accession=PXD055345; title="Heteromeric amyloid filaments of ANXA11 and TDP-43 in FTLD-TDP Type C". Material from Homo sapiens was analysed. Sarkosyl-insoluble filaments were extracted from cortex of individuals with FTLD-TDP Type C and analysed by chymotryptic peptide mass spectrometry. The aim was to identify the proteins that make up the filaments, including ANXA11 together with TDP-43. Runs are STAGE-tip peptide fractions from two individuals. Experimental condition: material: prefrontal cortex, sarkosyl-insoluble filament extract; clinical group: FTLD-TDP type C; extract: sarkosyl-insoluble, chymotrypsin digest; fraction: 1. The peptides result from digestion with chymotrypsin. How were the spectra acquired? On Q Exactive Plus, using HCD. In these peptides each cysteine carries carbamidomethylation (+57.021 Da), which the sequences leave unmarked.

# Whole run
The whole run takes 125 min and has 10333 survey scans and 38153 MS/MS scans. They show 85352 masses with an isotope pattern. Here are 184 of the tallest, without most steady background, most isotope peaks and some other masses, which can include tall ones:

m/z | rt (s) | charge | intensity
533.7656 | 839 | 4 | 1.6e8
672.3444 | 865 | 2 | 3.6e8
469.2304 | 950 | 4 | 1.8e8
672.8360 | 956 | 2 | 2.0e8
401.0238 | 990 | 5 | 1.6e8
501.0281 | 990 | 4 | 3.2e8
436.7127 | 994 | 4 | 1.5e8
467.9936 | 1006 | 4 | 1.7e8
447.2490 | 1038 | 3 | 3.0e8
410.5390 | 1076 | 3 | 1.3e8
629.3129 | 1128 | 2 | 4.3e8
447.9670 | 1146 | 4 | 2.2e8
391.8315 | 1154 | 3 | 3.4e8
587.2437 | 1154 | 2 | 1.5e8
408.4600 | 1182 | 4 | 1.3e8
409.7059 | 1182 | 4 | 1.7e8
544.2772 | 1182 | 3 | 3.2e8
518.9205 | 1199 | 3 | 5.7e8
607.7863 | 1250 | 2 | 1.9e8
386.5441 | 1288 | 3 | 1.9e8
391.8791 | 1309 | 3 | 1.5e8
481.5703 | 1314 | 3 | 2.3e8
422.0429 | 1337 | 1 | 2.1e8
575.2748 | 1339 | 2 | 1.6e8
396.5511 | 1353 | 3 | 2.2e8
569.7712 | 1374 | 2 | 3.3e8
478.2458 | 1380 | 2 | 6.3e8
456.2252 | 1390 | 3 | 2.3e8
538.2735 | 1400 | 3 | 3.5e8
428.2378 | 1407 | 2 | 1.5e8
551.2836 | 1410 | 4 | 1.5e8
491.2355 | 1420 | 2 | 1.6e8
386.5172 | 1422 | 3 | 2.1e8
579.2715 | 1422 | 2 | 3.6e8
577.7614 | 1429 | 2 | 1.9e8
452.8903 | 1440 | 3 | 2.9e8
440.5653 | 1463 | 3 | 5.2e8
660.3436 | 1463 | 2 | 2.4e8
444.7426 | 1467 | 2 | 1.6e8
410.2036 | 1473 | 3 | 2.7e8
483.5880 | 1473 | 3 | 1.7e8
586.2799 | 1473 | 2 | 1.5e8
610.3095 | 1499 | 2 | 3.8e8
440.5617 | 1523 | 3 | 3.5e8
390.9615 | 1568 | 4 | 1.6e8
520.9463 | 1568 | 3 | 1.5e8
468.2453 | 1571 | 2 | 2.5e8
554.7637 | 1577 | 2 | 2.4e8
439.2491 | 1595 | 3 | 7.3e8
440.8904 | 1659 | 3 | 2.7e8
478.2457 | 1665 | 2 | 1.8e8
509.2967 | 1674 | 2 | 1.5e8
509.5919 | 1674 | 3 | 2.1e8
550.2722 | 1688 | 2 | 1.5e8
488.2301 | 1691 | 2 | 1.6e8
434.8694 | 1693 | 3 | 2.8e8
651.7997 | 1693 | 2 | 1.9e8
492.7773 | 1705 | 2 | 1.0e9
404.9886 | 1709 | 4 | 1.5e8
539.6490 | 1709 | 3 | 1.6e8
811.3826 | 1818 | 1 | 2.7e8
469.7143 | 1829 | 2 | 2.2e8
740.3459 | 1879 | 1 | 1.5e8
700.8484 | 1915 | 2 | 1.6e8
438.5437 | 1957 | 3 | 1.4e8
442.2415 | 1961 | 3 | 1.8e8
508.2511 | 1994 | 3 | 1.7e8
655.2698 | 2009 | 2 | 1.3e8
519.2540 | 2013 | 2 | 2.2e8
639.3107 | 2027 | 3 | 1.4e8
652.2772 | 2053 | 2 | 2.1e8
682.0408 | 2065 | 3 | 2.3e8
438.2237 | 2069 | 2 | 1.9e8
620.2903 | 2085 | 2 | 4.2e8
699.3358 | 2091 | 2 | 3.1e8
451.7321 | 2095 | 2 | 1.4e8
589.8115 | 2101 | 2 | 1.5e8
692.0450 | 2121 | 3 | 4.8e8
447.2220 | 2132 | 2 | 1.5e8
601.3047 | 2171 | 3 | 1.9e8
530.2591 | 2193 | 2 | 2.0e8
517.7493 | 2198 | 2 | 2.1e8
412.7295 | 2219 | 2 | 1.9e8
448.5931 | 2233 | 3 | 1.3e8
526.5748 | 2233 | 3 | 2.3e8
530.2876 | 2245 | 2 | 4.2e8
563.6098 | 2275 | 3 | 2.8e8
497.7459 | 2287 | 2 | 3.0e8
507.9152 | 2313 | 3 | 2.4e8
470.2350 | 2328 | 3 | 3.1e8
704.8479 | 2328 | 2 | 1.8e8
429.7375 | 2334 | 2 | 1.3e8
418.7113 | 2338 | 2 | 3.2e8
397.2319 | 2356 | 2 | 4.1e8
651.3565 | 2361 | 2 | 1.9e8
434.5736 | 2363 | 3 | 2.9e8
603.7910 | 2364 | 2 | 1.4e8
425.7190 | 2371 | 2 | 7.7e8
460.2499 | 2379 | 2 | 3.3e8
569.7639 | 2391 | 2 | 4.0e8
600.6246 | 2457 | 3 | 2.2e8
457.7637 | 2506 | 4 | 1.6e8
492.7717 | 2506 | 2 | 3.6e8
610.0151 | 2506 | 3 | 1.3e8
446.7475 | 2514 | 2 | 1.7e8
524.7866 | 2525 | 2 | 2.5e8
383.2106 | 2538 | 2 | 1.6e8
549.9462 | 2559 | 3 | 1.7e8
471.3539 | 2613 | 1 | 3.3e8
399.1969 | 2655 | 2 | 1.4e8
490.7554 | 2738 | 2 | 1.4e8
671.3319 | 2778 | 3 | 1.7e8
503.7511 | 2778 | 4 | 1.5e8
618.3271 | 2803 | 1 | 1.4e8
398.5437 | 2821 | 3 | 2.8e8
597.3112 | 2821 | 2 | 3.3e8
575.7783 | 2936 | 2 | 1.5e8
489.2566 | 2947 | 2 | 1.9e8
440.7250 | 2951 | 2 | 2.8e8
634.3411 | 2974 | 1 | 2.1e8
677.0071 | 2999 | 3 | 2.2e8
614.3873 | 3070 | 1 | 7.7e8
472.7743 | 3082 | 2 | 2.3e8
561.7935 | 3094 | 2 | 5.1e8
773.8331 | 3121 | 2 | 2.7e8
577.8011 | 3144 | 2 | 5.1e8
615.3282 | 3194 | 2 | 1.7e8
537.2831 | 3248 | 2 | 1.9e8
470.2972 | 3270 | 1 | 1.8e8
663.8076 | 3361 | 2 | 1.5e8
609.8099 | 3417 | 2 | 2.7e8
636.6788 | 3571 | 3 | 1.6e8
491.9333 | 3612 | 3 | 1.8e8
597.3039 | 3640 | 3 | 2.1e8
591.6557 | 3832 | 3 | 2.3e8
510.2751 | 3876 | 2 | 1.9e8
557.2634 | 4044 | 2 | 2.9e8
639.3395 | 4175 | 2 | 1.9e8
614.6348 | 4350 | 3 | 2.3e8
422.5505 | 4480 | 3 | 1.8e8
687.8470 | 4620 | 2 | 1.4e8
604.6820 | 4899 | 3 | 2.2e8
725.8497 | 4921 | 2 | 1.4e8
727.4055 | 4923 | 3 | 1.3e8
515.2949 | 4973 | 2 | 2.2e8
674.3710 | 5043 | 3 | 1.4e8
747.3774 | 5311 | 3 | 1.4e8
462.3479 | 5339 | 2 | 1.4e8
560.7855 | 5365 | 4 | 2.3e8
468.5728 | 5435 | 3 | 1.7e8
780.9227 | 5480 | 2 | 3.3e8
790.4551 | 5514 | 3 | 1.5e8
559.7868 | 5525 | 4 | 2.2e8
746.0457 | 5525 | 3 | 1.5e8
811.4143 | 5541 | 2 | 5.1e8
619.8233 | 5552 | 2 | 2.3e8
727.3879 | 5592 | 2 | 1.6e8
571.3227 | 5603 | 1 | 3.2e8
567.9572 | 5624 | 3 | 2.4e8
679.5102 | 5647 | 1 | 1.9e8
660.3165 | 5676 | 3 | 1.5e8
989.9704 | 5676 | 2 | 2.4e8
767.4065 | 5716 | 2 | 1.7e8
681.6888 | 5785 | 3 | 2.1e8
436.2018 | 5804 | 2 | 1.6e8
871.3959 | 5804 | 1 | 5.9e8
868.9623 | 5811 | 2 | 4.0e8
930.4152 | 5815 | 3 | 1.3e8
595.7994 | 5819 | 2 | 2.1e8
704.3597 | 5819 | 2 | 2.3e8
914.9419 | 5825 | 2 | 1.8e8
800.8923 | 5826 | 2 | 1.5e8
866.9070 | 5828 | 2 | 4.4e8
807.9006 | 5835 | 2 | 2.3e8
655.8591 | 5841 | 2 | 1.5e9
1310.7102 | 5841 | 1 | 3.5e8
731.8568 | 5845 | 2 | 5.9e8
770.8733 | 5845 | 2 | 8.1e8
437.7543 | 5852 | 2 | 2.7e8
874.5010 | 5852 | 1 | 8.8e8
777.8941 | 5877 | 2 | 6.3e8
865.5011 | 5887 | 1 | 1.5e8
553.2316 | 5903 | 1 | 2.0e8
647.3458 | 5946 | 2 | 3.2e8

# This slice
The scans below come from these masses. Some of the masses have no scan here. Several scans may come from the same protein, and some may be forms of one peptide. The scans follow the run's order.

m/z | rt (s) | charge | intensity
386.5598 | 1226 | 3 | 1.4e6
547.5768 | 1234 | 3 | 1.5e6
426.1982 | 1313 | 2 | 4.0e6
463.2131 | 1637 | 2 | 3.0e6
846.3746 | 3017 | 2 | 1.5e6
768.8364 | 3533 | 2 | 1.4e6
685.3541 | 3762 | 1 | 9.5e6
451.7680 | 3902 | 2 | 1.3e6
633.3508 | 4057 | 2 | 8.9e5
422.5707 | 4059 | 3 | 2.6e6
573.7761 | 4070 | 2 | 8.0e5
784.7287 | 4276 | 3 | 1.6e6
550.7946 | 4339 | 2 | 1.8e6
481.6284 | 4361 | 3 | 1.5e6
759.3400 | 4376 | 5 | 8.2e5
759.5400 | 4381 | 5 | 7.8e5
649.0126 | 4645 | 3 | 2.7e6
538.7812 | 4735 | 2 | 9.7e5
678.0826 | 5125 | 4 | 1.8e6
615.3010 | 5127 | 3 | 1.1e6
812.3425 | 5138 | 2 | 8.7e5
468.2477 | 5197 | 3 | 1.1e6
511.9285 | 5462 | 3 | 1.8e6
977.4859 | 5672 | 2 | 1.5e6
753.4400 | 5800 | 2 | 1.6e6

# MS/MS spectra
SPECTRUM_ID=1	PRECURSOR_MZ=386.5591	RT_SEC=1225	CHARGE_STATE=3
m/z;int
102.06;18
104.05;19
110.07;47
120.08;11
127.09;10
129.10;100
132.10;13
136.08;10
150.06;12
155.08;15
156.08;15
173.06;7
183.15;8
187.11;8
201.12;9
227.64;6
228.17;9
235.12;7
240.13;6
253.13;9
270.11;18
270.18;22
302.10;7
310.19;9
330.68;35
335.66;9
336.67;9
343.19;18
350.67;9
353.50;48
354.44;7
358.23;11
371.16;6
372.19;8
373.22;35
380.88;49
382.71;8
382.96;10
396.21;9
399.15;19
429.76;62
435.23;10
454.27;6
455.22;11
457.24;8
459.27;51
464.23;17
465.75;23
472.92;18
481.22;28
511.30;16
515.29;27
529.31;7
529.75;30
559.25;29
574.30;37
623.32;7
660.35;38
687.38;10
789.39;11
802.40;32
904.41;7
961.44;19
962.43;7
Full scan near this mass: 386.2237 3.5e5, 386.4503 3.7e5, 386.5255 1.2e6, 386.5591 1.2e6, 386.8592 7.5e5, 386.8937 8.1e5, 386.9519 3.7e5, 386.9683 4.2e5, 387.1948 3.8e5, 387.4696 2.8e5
Interpretation: KVKDLDNRGL
ID confidence: 99%
Protein: Dolichyl-diphosphooligosaccharide--protein glycosyltransferase subunit STT3A (STT3A, P46977)
Identified fragments:
132.10 → y1
227.64 → b4-NH3²⁺
228.17 → b2
380.88 → parent-NH3³⁺
454.27 → b4-NH3
457.24 → y8-NH3²⁺
459.27 → y4
465.75 → y8²⁺
515.29 → y9²⁺
574.30 → y5
687.38 → y6
802.40 → y7

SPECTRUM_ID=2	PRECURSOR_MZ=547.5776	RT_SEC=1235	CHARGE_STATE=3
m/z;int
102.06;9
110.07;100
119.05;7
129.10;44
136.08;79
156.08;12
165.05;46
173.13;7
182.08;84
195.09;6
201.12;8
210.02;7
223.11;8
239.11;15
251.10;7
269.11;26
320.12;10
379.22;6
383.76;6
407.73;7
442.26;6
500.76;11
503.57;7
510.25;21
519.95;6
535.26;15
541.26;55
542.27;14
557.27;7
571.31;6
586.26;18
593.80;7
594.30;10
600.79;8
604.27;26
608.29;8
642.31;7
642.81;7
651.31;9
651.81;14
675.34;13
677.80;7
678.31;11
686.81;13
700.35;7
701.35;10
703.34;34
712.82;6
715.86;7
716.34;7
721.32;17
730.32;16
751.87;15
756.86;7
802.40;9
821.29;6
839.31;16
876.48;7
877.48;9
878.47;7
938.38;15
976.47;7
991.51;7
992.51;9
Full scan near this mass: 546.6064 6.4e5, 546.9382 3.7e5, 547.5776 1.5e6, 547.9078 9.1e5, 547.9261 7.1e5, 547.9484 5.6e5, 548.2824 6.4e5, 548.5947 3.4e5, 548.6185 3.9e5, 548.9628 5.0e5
Interpretation: GRDSSTVVSSHSDGSY
ID confidence: 99%
Protein: Lethal(2) giant larvae protein homolog 1 (LLGL1, Q15334)
Identified fragments:
110.07 → immonium H
136.08 → immonium Y
156.08 → b3-H2O²⁺
173.13 → int TV-CO
182.08 → y1
201.12 → int TV
251.10 → y2-H2O
269.11 → y2
557.27 → b11²⁺
586.26 → b6-H2O
600.79 → b12²⁺
604.27 → b6
675.34 → a7
677.80 → b14-H2O²⁺
686.81 → b14²⁺
703.34 → b7
721.32 → b15-H2O²⁺
730.32 → b15²⁺
839.31 → y8
938.38 → y9
976.47 → b10

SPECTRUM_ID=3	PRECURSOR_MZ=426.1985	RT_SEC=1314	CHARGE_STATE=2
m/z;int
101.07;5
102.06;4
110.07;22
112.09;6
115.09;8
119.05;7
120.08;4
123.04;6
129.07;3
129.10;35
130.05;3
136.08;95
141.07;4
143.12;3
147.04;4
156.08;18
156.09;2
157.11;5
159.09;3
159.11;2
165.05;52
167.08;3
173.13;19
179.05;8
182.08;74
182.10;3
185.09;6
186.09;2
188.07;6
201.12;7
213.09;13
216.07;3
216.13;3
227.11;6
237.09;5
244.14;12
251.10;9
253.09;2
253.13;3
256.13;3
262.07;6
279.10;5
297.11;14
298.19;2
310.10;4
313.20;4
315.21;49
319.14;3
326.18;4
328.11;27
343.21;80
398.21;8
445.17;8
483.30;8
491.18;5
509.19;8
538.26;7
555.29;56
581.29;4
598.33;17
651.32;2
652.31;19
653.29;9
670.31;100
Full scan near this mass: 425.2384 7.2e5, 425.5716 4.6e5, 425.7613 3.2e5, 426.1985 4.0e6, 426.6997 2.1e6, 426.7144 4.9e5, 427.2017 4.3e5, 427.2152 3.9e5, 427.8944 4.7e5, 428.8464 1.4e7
Interpretation: RSVPDDY
ID confidence: 98%
Protein: Lethal(2) giant larvae protein homolog 1 (LLGL1, Q15334)
Identified fragments:
112.09 → immonium R-NH3
136.08 → immonium Y
182.08 → y1
185.09 → int PD-CO
213.09 → int PD
227.11 → b2-NH3
244.14 → b2
279.10 → y2-H2O
297.11 → y2
315.21 → a3
326.18 → b3-NH3
328.11 → int PDD
343.21 → b3
491.18 → y4-H2O
509.19 → y4
538.26 → b5-NH3
555.29 → b5
652.31 → b6-H2O
653.29 → b6-NH3
670.31 → b6

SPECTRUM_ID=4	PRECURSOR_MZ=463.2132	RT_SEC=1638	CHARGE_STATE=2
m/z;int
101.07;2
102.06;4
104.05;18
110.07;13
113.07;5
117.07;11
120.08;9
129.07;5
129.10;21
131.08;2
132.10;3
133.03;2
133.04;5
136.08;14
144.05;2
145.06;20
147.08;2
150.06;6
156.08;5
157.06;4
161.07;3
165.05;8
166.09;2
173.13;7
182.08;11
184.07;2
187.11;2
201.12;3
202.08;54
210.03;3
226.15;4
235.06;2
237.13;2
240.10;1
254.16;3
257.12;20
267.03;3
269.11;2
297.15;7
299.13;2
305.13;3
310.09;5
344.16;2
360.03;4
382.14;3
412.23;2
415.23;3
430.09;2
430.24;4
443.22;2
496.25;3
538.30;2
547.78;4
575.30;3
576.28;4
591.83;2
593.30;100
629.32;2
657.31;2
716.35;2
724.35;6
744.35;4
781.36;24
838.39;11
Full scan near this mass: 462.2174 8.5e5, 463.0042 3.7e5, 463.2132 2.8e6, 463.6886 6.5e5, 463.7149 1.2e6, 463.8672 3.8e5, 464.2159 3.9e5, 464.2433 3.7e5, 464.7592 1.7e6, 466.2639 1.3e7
Interpretation: SGGMPRASY
ID confidence: 99%
Protein: Lethal(2) giant larvae protein homolog 1 (LLGL1, Q15334)
Identified fragments:
104.05 → immonium M
117.07 → a2
136.08 → immonium Y
145.06 → b2
182.08 → y1
184.07 → b3-H2O
202.08 → b3
254.16 → int PR
269.11 → y2
297.15 → y5²⁺
412.23 → int PRAS
496.25 → y4
575.30 → y5-H2O
576.28 → y5-NH3
593.30 → y5
629.32 → a7
657.31 → b7
716.35 → a8
724.35 → y6
744.35 → b8
781.36 → y7
838.39 → y8

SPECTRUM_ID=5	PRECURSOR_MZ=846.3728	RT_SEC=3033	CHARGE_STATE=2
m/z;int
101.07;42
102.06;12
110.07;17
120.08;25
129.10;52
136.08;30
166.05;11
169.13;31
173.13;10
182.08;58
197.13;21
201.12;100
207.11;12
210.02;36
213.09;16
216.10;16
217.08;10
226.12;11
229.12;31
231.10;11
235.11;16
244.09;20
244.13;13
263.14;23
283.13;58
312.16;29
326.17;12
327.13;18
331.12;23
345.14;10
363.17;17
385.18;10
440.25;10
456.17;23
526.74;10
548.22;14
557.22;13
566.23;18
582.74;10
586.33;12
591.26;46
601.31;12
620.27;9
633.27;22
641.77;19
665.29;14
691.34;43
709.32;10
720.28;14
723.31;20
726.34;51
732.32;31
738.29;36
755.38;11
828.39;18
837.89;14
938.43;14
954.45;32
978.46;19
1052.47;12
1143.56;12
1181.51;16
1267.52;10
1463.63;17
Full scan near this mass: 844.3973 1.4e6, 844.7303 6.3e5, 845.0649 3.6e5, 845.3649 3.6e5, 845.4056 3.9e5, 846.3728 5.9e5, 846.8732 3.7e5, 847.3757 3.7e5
Interpretation: DLPVDKDGNPDNETY
ID confidence: 90%
Protein: ATP-dependent RNA helicase DDX19A (DDX19A, Q9NUU7) (or a close relative)
Identified fragments:
102.06 → immonium E
136.08 → immonium Y
182.08 → y1
201.12 → a2
229.12 → b2
283.13 → y2
312.16 → int PVD
326.17 → b3
327.13 → int NPD
345.14 → int NET
440.25 → int PVDK
557.22 → int PDNET
720.28 → y6-H2O
723.31 → y13-H2O²⁺
732.32 → y13²⁺
738.29 → y6
954.45 → b9
1267.52 → y11
1463.63 → y13

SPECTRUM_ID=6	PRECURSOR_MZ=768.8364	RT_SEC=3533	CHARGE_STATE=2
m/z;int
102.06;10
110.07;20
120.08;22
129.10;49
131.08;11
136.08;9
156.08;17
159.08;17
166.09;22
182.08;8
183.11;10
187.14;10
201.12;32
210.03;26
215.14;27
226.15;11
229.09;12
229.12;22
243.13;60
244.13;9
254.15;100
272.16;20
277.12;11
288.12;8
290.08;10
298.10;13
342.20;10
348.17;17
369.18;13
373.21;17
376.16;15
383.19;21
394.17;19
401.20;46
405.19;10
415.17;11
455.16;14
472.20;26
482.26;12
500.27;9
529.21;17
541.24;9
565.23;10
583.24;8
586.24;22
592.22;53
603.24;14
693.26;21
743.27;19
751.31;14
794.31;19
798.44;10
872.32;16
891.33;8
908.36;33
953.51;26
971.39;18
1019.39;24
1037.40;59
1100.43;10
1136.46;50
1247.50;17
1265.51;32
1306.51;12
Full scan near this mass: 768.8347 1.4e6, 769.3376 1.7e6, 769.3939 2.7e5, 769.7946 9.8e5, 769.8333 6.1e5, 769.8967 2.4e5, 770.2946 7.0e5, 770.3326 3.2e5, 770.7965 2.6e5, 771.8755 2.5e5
Interpretation: GTIEVENTTHCEF
ID confidence: 99%
Protein: Septin-9 (SEPTIN9, Q9UHD8)
Identified fragments:
102.06 → immonium E
110.07 → immonium H
120.08 → immonium F
131.08 → a2
159.08 → b2
166.09 → y1
187.14 → int TI-CO
201.12 → int EV-CO
215.14 → int TI
229.12 → int EV
243.13 → int IE
254.15 → b3-H2O
272.16 → b3
277.12 → y2-H2O
290.08 → int CE
298.10 → int HC
342.20 → int IEV
373.21 → a4
383.19 → b4-H2O
401.20 → b4
455.16 → y3
482.26 → b5-H2O
500.27 → b5
592.22 → y4
693.26 → y5
794.31 → y6
891.33 → y7-NH3
908.36 → y7
1019.39 → y8-H2O
1037.40 → y8
1136.46 → y9
1247.50 → y10-H2O
1265.51 → y10

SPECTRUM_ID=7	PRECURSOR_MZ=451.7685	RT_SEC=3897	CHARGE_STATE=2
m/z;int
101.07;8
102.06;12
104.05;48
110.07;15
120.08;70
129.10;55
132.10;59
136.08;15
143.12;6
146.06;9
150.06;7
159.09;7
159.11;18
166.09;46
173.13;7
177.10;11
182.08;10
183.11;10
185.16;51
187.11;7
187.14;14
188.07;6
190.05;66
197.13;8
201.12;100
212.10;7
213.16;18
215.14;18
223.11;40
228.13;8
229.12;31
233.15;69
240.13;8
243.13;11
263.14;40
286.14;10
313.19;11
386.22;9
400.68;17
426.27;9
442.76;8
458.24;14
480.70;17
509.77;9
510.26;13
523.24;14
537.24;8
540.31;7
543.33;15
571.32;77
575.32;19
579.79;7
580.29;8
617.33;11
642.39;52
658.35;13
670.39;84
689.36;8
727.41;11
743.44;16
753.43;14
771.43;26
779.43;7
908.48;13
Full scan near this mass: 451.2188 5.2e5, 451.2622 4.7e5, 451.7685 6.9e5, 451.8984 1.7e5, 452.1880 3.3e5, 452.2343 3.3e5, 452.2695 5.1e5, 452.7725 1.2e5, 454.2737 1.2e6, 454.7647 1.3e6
Interpretation: RAETLVTL
ID confidence: 70%
Protein: Lethal(2) giant larvae protein homolog 1 (LLGL1, Q15334), if the peptide is right
Identified fragments:
102.06 → immonium E
132.10 → y1
215.14 → y2-H2O
233.15 → y2
386.22 → b7²⁺
442.76 → parent-H2O²⁺
458.24 → b4
571.32 → b5
642.39 → a6
670.39 → b6
743.44 → a7
753.43 → b7-H2O
771.43 → b7

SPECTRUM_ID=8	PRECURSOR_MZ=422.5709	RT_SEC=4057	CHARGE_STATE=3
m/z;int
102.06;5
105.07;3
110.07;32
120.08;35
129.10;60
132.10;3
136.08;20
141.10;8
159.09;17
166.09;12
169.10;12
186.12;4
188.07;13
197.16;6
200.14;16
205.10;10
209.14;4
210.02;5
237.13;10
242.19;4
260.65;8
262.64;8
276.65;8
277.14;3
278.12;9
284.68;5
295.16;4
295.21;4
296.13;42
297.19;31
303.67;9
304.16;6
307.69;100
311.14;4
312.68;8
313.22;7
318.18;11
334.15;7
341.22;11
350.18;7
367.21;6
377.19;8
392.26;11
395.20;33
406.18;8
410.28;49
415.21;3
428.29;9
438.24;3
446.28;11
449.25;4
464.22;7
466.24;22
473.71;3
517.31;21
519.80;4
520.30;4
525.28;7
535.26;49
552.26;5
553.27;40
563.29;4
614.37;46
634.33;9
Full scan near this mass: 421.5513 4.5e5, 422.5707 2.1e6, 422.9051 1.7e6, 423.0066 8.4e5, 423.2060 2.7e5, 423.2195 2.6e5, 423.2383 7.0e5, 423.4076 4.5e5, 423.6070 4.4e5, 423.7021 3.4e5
Interpretation: SAHVASVPAKLW
ID confidence: 99%
Protein: Lethal(2) giant larvae protein homolog 1 (LLGL1, Q15334)
Identified fragments:
110.07 → immonium H
141.10 → int PA-CO
159.09 → immonium W
169.10 → int PA
200.14 → int AK
205.10 → y1
209.14 → int HV-CO
237.13 → int HV
242.19 → int KL
278.12 → b3-H2O
296.13 → b3
297.19 → int PAK
307.69 → y5²⁺
313.22 → int AKL
318.18 → y2
367.21 → a4
377.19 → b4-H2O
395.20 → b4
410.28 → int PAKL
438.24 → a5
446.28 → y3
466.24 → b5
517.31 → y4
525.28 → a6
535.26 → b6-H2O
553.27 → b6
614.37 → y5
634.33 → b7-H2O

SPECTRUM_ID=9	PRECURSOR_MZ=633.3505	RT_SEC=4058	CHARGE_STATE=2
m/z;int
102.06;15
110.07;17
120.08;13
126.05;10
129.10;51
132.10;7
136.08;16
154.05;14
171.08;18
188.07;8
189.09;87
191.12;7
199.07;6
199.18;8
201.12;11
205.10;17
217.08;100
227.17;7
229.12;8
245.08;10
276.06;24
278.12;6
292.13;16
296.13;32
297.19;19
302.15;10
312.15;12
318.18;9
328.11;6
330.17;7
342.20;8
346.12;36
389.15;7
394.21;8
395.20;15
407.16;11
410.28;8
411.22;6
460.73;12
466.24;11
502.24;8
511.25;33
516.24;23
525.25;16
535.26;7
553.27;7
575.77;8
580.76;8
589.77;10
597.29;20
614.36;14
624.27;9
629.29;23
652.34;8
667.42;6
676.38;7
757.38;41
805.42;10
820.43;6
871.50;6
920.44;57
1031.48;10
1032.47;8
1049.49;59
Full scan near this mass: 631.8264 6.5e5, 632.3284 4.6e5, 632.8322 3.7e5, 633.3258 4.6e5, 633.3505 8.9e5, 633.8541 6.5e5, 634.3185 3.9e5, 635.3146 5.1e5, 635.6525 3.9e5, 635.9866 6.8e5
The same neutral mass as scan 8, at another charge and at about the same time. The peaks in common include scan 8's b3, b4, b5, b6, y1, y2 and y5.
Interpretation: SAHVASVPAKLW
ID confidence: 90%
Protein: Lethal(2) giant larvae protein homolog 1 (LLGL1, Q15334)
Identified fragments:
110.07 → immonium H
205.10 → y1
278.12 → b3-H2O
296.13 → b3
318.18 → y2
395.20 → b4
466.24 → b5
535.26 → b6-H2O
553.27 → b6
614.36 → y5
652.34 → b7
820.43 → b9
871.50 → y8

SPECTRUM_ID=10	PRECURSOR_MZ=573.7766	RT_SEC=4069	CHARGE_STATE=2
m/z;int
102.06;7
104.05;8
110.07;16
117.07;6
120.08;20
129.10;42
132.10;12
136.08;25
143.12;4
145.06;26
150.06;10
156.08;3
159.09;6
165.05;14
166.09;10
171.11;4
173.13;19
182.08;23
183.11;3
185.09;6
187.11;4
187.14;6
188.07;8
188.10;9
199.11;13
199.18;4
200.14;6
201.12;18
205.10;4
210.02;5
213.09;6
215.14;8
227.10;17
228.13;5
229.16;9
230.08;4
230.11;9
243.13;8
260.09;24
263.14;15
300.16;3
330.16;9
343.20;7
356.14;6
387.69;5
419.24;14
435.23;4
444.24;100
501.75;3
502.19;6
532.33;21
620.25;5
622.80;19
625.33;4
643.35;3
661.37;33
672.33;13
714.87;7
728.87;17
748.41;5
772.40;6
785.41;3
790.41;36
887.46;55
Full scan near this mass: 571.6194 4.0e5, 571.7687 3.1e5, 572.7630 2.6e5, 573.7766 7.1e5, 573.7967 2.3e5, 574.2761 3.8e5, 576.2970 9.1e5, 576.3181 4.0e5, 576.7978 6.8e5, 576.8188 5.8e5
Interpretation: SGDPEEIRML
ID confidence: 99%
Protein: Serine/threonine-protein phosphatase 6 regulatory ankyrin repeat subunit B (ANKRD44, Q8N8A2)
Identified fragments:
102.06 → immonium E
104.05 → immonium M
117.07 → a2
132.10 → y1
145.06 → b2
185.09 → int DP-CO
199.11 → int PE-CO
213.09 → int DP
215.14 → int EI-CO
227.10 → int PE
243.13 → int EI
260.09 → b3
263.14 → y2
356.14 → int PEE
419.24 → y3
435.23 → y7-H2O²⁺
444.24 → y7²⁺
501.75 → y8²⁺
532.33 → y4
625.33 → int PEEIR
643.35 → y5-H2O
661.37 → y5
772.40 → y6-H2O
790.41 → y6
887.46 → y7

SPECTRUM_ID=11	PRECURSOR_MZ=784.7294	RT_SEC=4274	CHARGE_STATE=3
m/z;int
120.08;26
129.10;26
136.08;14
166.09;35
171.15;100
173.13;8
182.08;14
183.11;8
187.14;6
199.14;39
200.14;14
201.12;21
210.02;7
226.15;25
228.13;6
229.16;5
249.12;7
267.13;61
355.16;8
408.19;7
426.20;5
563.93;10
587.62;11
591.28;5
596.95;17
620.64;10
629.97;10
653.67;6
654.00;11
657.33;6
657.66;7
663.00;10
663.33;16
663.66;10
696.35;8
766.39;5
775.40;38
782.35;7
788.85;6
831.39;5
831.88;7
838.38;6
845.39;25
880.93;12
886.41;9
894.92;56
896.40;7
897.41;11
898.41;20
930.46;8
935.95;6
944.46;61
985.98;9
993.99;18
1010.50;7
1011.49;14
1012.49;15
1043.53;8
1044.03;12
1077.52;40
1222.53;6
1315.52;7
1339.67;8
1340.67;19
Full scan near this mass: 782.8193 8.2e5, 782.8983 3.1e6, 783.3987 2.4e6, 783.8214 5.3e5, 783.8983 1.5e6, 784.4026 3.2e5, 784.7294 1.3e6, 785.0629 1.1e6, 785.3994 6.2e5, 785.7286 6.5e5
Interpretation: not identified

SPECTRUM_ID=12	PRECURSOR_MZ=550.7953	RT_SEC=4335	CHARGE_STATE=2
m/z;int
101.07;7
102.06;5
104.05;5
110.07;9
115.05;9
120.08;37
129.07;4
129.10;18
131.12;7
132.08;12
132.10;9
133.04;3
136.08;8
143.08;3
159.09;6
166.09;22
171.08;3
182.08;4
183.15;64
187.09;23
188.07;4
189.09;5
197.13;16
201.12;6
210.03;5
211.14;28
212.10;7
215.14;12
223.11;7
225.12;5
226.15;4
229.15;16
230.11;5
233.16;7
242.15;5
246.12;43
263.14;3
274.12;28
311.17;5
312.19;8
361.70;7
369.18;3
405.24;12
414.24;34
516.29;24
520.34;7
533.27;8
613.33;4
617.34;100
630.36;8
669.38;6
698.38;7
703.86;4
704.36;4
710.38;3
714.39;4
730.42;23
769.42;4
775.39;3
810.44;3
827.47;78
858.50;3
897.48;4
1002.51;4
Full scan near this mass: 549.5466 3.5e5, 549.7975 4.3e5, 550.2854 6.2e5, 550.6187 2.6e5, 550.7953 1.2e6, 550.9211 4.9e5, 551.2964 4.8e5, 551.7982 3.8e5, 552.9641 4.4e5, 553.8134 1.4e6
Interpretation: SWPITGGRNL
ID confidence: 98%
Protein: Lethal(2) giant larvae protein homolog 1 (LLGL1, Q15334)
Identified fragments:
115.05 → int GG
132.10 → y1
159.09 → immonium W
183.15 → int PI-CO
197.13 → int IT-H2O
211.14 → int PI
215.14 → int IT
246.12 → a2
274.12 → b2
312.19 → int PIT
405.24 → y8-H2O²⁺
414.24 → y8²⁺
516.29 → y5
617.34 → y6
730.42 → y7
810.44 → y8-NH3
827.47 → y8

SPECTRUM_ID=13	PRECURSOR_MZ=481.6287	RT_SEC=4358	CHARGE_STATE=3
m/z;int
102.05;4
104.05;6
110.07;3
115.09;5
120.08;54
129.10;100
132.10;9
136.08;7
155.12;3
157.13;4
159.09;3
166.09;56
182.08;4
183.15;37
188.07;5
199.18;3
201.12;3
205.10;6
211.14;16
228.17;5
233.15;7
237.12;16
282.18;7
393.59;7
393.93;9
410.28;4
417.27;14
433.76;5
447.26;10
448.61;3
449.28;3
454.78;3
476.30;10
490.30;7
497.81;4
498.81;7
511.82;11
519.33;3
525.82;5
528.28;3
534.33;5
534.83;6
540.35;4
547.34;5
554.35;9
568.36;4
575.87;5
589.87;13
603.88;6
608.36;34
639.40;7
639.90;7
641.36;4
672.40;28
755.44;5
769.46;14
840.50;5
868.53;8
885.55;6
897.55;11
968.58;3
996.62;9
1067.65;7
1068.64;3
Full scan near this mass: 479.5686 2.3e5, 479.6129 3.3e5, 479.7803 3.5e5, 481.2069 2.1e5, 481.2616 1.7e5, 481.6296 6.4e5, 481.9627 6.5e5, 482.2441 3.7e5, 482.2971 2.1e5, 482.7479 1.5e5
Interpretation: VKLREELKPIAF
ID confidence: 99%
Protein: Lipoamide acyltransferase component of branched-chain alpha-keto acid dehydrogenase complex, mitochondrial (DBT, P11182)
Identified fragments:
102.05 → immonium E
120.08 → immonium F
166.09 → y1
211.14 → b2-NH3
228.17 → b2
237.12 → y2
282.18 → int PIA
410.28 → int KPIA
447.26 → y4
448.61 → y11³⁺
490.30 → b8-NH3²⁺
498.81 → b8²⁺
528.28 → int LREE
547.34 → b9²⁺
603.88 → b10²⁺
608.36 → y10²⁺
639.40 → b11²⁺
639.90 → b11²⁺ isotope
672.40 → y11²⁺
755.44 → b6
868.53 → b7
996.62 → b8

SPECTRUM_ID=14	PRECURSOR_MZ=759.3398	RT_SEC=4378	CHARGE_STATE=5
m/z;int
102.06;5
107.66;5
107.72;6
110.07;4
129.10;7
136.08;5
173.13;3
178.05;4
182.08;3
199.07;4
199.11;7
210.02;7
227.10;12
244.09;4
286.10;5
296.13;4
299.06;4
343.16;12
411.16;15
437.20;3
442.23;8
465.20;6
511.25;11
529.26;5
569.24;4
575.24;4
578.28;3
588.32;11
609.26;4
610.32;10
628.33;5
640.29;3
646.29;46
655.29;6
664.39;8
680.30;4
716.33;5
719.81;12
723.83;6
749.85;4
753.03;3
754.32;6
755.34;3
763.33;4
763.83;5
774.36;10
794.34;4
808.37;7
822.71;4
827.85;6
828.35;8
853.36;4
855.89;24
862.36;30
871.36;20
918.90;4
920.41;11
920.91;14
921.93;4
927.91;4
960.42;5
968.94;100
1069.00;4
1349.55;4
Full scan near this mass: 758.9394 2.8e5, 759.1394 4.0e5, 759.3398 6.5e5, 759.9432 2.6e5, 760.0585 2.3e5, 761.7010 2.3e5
Interpretation: TGHDPTANKDSGQESESIPEYTAEEEREDNRLW selected as M+2
ID confidence: 99%
Protein: Protein prune homolog 2 (PRUNE2, Q8WUY3)
Identified fragments:
102.06 → immonium E
110.07 → immonium H
136.08 → immonium Y
199.11 → int PT
227.10 → int PE
296.13 → b3
411.16 → b4
465.20 → int EYTA
588.32 → y4
609.26 → b6
646.29 → y15³⁺
655.29 → b13²⁺
680.30 → b7
719.81 → b14²⁺
723.83 → y11²⁺
754.32 → b15-H2O²⁺
755.34 → parent-H2O⁵⁺
763.33 → b15²⁺
763.83 → b15²⁺ isotope
774.36 → y12²⁺
794.34 → b8
827.85 → b16²⁺
828.35 → b16²⁺ isotope
855.89 → y13²⁺
862.36 → b17-H2O²⁺
871.36 → b17²⁺
918.90 → b18-H2O²⁺
920.41 → y14²⁺
920.91 → y14²⁺ isotope
927.91 → b18²⁺
960.42 → y15-NH3²⁺
968.94 → y15²⁺
1069.00 → y17²⁺

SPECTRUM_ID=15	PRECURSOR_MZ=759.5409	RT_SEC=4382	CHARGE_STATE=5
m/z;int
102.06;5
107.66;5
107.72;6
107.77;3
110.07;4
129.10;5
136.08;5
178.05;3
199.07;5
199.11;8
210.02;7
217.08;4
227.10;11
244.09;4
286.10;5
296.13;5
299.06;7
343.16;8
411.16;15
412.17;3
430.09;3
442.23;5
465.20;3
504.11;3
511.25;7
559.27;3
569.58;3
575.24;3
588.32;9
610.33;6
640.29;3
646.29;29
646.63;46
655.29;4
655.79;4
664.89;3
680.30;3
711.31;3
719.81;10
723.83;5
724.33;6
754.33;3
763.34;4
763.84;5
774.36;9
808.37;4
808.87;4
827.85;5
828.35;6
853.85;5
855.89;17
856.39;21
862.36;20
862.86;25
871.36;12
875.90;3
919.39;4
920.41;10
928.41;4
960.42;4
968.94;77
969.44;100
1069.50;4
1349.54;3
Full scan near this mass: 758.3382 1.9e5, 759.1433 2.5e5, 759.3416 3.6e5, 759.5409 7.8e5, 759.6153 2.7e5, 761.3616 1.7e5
Interpretation: TGHDPTANKDSGQESESIPEYTAEEEREDNRLW selected as M+3
ID confidence: 90%
Protein: Protein prune homolog 2 (PRUNE2, Q8WUY3)
Identified fragments:
102.06 → immonium E
110.07 → immonium H
136.08 → immonium Y
199.07 → int ES-H2O
199.11 → int PT
217.08 → int ES
227.10 → int PE
296.13 → b3
411.16 → b4
465.20 → int EYTA
559.27 → y8²⁺
588.32 → y4
646.29 → y15³⁺
646.63 → y15³⁺ isotope
655.29 → b13²⁺
655.79 → b13²⁺ isotope
680.30 → b7
719.81 → b14²⁺
723.83 → y11²⁺
724.33 → y11²⁺ isotope
754.33 → b15-H2O²⁺
774.36 → y12²⁺
827.85 → b16²⁺
828.35 → b16²⁺ isotope
855.89 → y13²⁺
856.39 → y13²⁺ isotope
862.36 → b17-H2O²⁺
862.86 → b17-NH3²⁺
871.36 → b17²⁺
919.39 → b18-NH3²⁺
920.41 → y14²⁺
960.42 → y15-NH3²⁺
968.94 → y15²⁺
969.44 → y15²⁺ isotope

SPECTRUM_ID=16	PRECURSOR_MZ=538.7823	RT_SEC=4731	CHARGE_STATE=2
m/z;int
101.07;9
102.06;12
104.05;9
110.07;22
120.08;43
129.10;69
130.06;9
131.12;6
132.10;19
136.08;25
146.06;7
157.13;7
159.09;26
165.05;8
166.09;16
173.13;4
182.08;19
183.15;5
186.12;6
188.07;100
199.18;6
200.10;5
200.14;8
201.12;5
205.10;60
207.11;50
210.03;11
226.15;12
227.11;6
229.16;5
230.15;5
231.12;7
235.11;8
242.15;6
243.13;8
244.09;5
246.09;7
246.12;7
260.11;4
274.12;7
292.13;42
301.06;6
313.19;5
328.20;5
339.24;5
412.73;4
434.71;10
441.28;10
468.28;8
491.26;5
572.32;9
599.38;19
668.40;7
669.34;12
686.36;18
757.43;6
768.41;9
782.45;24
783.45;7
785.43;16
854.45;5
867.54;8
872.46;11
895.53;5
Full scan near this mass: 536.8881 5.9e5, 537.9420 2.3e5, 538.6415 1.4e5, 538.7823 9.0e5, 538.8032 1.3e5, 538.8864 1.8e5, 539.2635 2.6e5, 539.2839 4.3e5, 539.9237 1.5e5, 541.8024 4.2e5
Interpretation: KAQIMNVSW
ID confidence: 99%
Protein: Lipoamide acyltransferase component of branched-chain alpha-keto acid dehydrogenase complex, mitochondrial (DBT, P11182)
Identified fragments:
101.07 → immonium Q
104.05 → immonium M
159.09 → immonium W
200.14 → b2
205.10 → y1
274.12 → y2-H2O
292.13 → y2
313.19 → int AQI
328.20 → b3
441.28 → b4
572.32 → b5
669.34 → b6-NH3
686.36 → b6
757.43 → a7
768.41 → b7-NH3
785.43 → b7
854.45 → b8-H2O
872.46 → b8

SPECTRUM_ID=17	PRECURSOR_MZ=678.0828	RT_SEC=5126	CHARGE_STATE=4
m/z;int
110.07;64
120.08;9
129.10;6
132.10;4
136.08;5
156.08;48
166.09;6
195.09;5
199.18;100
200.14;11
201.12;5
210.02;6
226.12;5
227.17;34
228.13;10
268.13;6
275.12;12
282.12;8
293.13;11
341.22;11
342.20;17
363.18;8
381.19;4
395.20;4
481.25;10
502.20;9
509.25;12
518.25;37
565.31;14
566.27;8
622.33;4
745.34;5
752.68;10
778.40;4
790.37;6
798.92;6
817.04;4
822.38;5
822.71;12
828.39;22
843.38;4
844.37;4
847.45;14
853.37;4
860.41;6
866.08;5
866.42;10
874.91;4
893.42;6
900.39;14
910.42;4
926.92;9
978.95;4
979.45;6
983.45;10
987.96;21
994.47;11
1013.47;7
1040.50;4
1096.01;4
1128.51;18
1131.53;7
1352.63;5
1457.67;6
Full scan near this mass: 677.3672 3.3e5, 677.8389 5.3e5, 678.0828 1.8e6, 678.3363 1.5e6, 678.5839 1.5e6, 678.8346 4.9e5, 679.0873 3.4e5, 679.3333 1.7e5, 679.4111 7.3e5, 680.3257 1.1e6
Interpretation: no confident match

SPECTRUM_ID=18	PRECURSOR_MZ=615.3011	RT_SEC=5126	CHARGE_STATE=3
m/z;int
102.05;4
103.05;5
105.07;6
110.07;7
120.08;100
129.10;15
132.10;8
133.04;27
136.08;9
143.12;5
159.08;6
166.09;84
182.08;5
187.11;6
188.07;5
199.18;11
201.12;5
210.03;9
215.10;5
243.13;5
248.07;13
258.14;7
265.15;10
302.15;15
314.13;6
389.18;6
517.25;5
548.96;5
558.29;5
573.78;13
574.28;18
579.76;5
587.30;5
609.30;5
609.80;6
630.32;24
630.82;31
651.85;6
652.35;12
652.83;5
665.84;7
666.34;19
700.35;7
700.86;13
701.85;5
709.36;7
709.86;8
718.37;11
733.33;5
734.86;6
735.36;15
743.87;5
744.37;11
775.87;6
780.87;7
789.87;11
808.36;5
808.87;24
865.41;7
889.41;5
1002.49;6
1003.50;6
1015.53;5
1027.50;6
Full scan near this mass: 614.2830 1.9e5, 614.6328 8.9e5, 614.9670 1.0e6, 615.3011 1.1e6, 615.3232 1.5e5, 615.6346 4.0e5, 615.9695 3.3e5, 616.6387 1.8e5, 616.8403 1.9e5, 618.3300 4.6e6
Interpretation: SCIRKEDISGIASCVF selected as M+2
ID confidence: 99%
Protein: Lethal(2) giant larvae protein homolog 1 (LLGL1, Q15334)
Identified fragments:
102.05 → immonium E
120.08 → immonium F
133.04 → immonium C(cam)
159.08 → int AS
166.09 → y1
201.12 → int IS
248.07 → b2
258.14 → int KE
265.15 → y2
517.25 → b4
573.78 → b10²⁺
574.28 → b10²⁺ isotope
630.32 → b11²⁺
630.82 → b11²⁺ isotope
665.84 → b12²⁺
666.34 → b12²⁺ isotope
700.35 → b13-H2O²⁺
700.86 → b13-H2O²⁺ isotope
709.36 → b13²⁺
889.41 → b7
1002.49 → b8
1003.50 → b8 isotope

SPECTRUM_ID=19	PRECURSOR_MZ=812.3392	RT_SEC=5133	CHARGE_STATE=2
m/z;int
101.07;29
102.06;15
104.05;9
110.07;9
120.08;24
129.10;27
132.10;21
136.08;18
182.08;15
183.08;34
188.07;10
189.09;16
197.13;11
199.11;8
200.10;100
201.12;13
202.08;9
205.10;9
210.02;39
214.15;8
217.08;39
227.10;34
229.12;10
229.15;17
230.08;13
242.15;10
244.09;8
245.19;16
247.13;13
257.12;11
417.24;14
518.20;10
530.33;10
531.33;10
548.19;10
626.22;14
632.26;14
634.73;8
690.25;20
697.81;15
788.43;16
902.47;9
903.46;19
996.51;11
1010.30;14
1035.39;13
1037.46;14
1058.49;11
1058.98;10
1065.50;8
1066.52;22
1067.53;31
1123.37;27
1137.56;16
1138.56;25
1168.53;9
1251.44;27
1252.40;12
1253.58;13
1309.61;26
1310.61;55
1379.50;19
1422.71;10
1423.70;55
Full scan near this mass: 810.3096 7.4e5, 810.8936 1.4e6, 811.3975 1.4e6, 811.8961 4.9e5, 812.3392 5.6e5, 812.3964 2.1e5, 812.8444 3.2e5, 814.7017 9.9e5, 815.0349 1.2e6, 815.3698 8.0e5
Interpretation: NDPEMSSMEKDIDL
ID confidence: 70%
Protein: Protein prune homolog 2 (PRUNE2, Q8WUY3), if the peptide is right
Identified fragments:
102.06 → immonium E
104.05 → immonium M
132.10 → y1
202.08 → a2
229.12 → y2-H2O
230.08 → b2
247.13 → y2
697.81 → y12²⁺

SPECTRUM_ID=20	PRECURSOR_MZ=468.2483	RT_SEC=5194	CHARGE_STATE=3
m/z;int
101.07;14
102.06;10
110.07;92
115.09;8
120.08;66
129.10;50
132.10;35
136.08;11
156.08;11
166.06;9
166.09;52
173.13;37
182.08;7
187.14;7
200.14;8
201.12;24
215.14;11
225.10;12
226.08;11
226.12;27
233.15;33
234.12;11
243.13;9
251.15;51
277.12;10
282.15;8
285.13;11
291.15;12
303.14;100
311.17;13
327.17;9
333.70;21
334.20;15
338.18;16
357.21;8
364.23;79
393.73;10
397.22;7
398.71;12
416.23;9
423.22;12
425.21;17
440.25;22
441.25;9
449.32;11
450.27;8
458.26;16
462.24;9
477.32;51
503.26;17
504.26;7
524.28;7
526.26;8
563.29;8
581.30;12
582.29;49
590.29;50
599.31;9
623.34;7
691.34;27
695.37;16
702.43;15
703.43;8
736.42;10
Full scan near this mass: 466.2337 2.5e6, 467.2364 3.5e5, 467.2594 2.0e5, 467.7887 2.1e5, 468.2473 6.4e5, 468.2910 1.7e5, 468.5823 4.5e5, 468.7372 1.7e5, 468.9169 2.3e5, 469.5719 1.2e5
Interpretation: QNIKDITSSIHF
ID confidence: 99%
Protein: Septin-9 (SEPTIN9, Q9UHD8)
Identified fragments:
101.07 → a1
110.07 → immonium H
120.08 → immonium F
166.09 → y1
173.13 → int SI-CO
187.14 → int IT-CO
201.12 → int SI
215.14 → int IT
225.10 → b2-H2O
226.08 → b2-NH3
251.15 → int IH
285.13 → y2-H2O
291.15 → b5-H2O²⁺
303.14 → y2
338.18 → b3-H2O
357.21 → int IKD
398.71 → b7-NH3²⁺
416.23 → y3
425.21 → int SSIH
462.24 → parent-H2O³⁺
503.26 → y4
524.28 → y9²⁺
581.30 → b5-H2O
582.29 → b5-NH3
590.29 → y5
599.31 → b5
691.34 → y6
695.37 → b6-NH3

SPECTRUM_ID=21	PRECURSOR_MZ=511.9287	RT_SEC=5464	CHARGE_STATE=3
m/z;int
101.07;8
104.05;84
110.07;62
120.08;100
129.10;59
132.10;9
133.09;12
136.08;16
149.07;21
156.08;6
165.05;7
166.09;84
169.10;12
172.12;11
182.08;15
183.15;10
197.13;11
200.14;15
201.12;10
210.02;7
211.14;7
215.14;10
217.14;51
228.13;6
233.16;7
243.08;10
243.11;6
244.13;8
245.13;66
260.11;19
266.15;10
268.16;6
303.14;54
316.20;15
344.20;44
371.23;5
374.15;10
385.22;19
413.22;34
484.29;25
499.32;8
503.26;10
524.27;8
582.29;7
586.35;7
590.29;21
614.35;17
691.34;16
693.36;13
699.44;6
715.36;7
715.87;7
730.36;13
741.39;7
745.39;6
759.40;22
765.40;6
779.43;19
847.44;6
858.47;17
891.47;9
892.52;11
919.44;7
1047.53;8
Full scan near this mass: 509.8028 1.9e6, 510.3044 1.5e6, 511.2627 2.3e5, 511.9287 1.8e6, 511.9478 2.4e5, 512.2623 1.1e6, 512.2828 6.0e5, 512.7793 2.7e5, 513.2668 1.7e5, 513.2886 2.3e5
Compared with scan 20, the neutral mass is about 131.04 Da heavier. Recurring here: scan 20's y1, y2, y4, y5, y6 and y9²⁺. Shifted by that mass: scan 20's b5 to 730.36 (b6 here).
Interpretation: MQNIKDITSSIHF
ID confidence: 99%
Protein: Septin-9 (SEPTIN9, Q9UHD8)
Identified fragments:
101.07 → immonium Q
104.05 → immonium M
110.07 → immonium H
120.08 → immonium F
166.09 → y1
197.13 → int IT-H2O
200.14 → int NI-CO
201.12 → int SI
215.14 → int IT
228.13 → int NI
243.08 → b2-NH3
243.11 → int QN
244.13 → int KD
260.11 → b2
303.14 → y2
374.15 → b3
413.22 → b7-H2O²⁺
484.29 → int QNIK
503.26 → y4
524.27 → y9²⁺
590.29 → y5
691.34 → y6
693.36 → y12-NH3²⁺
730.36 → b6
919.44 → y8
1047.53 → y9

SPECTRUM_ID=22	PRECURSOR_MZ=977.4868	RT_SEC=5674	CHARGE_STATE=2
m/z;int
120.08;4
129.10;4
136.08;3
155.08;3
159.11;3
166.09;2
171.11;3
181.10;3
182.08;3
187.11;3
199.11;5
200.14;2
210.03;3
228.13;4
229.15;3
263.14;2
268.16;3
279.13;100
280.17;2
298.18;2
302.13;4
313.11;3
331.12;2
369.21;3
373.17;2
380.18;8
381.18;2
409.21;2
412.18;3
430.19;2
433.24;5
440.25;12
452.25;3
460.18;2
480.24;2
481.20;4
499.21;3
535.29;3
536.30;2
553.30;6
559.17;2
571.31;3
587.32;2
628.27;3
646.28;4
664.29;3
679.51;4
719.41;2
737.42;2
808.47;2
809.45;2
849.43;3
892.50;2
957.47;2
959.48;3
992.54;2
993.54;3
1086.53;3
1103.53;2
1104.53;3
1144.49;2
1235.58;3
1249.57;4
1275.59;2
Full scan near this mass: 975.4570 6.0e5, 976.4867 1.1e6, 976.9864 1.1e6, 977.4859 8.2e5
Interpretation: SVDAGSFPTLQPTVATTPY selected as M+2
ID confidence: 99%
Protein: Lethal(2) giant larvae protein homolog 1 (LLGL1, Q15334)
Identified fragments:
120.08 → immonium F
136.08 → immonium Y
159.11 → a2
171.11 → int VA
181.10 → int PT-H2O
182.08 → y1
187.11 → b2
199.11 → int PT
279.13 → y2
280.17 → int PTV-H2O
298.18 → int PTV
302.13 → b3
331.12 → int DAGS
369.21 → int PTVA
373.17 → b4
380.18 → y3
412.18 → b5-H2O
430.19 → b5
440.25 → int PTLQ
499.21 → b6-H2O
571.31 → int PTVATT
646.28 → b7-H2O
664.29 → b7
849.43 → y8
957.47 → b10-H2O
959.48 → y9-H2O
1103.53 → b11
1104.53 → b11 isotope

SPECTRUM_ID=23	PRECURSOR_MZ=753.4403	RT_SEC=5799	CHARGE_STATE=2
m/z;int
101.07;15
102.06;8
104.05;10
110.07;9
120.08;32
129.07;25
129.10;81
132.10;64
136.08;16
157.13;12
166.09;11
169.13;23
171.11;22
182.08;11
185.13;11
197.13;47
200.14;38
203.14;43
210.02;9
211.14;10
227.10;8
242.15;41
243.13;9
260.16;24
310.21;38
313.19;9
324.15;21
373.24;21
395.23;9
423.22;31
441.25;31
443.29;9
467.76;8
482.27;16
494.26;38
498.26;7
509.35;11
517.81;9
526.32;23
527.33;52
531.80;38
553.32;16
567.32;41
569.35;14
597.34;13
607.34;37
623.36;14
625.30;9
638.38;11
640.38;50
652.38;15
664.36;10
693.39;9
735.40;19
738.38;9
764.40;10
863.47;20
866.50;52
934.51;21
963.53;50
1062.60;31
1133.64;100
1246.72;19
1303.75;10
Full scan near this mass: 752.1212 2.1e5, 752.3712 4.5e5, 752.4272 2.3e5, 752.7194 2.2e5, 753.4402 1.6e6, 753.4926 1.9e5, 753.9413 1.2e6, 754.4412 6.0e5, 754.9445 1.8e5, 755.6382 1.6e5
Interpretation: AKPVIMPPEVAIGAL
ID confidence: 99%
Protein: Lipoamide acyltransferase component of branched-chain alpha-keto acid dehydrogenase complex, mitochondrial (DBT, P11182)
Identified fragments:
101.07 → int GA-CO
102.06 → immonium E
104.05 → immonium M
129.07 → int GA
132.10 → y1
169.13 → int PV-CO
171.11 → int VA
185.13 → y2-H2O
197.13 → int PV
200.14 → b2
203.14 → y2
227.10 → int PE
242.15 → y3-H2O
260.16 → y3
310.21 → int PVI
313.19 → int AIGA
324.15 → int PPE
373.24 → y4
423.22 → int PPEV
441.25 → int PVIM
482.27 → b9²⁺
494.26 → int PPEVA
531.80 → b10²⁺
567.32 → b11²⁺
607.34 → int PPEVAI
623.36 → b6-NH3
640.38 → b6
652.38 → b13²⁺
866.50 → y9
963.53 → b9
1062.60 → b10
1133.64 → b11
1246.72 → b12
1303.75 → b13

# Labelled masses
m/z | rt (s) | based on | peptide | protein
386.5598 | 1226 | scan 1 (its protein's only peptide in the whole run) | KVKDLDNRGL | STT3A (rests on one peptide)
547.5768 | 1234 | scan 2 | GRDSSTVVSSHSDGSY | LLGL1
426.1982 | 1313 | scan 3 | RSVPDDY | LLGL1
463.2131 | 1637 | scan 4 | SGGMPRASY | LLGL1
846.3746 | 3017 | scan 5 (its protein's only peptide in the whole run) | DLPVDKDGNPDNETY | DDX19A (or a close relative) (rests on one peptide)
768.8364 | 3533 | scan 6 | GTIEVENTTHCEF | SEPTIN9
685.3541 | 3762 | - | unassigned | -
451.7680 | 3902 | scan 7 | RAETLVTL (uncertain) | LLGL1, if the peptide is right
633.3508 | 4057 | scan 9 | SAHVASVPAKLW | LLGL1
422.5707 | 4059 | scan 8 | SAHVASVPAKLW | LLGL1
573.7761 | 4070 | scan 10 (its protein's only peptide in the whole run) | SGDPEEIRML | ANKRD44 (rests on one peptide)
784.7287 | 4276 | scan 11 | unassigned | -
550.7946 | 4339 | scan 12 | SWPITGGRNL | LLGL1
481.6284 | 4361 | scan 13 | VKLREELKPIAF | DBT
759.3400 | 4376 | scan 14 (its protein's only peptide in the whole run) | TGHDPTANKDSGQESESIPEYTAEEEREDNRLW selected as M+2 | PRUNE2 (rests on one peptide)
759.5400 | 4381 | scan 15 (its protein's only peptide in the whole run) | TGHDPTANKDSGQESESIPEYTAEEEREDNRLW selected as M+3 | PRUNE2 (rests on one peptide)
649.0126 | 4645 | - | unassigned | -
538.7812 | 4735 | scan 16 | KAQIMNVSW | DBT
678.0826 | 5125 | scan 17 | unassigned | -
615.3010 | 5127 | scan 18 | SCIRKEDISGIASCVF selected as M+2 | LLGL1
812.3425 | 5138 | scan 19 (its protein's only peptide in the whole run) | NDPEMSSMEKDIDL (uncertain) | PRUNE2, if the peptide is right (rests on one peptide)
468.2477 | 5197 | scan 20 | QNIKDITSSIHF | SEPTIN9
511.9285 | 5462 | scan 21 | MQNIKDITSSIHF | SEPTIN9
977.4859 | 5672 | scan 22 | SVDAGSFPTLQPTVATTPY selected as M+2 | LLGL1
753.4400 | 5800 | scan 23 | AKPVIMPPEVAIGAL | DBT

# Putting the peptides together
- Scans 2, 3, 4, 8, 9, 12, 18 and 22: 7 peptides of Lethal(2) giant larvae protein homolog 1 (LLGL1, Q15334). These scans cover residues 183-189, 246-261, 265-283, 309-317, 398-409, 429-438 and 902-917 of its 1064 residues. Scan 7 may belong here too.
- Scans 6, 20 and 21: 3 peptides of Septin-9 (SEPTIN9, Q9UHD8). These scans cover residues 521-533 and 545-557 of its 586 residues.
- Scans 13, 16 and 23: 3 peptides of Lipoamide acyltransferase component of branched-chain alpha-keto acid dehydrogenase complex, mitochondrial (DBT, P11182). These scans cover residues 288-299, 409-423 and 440-448 of its 482 residues.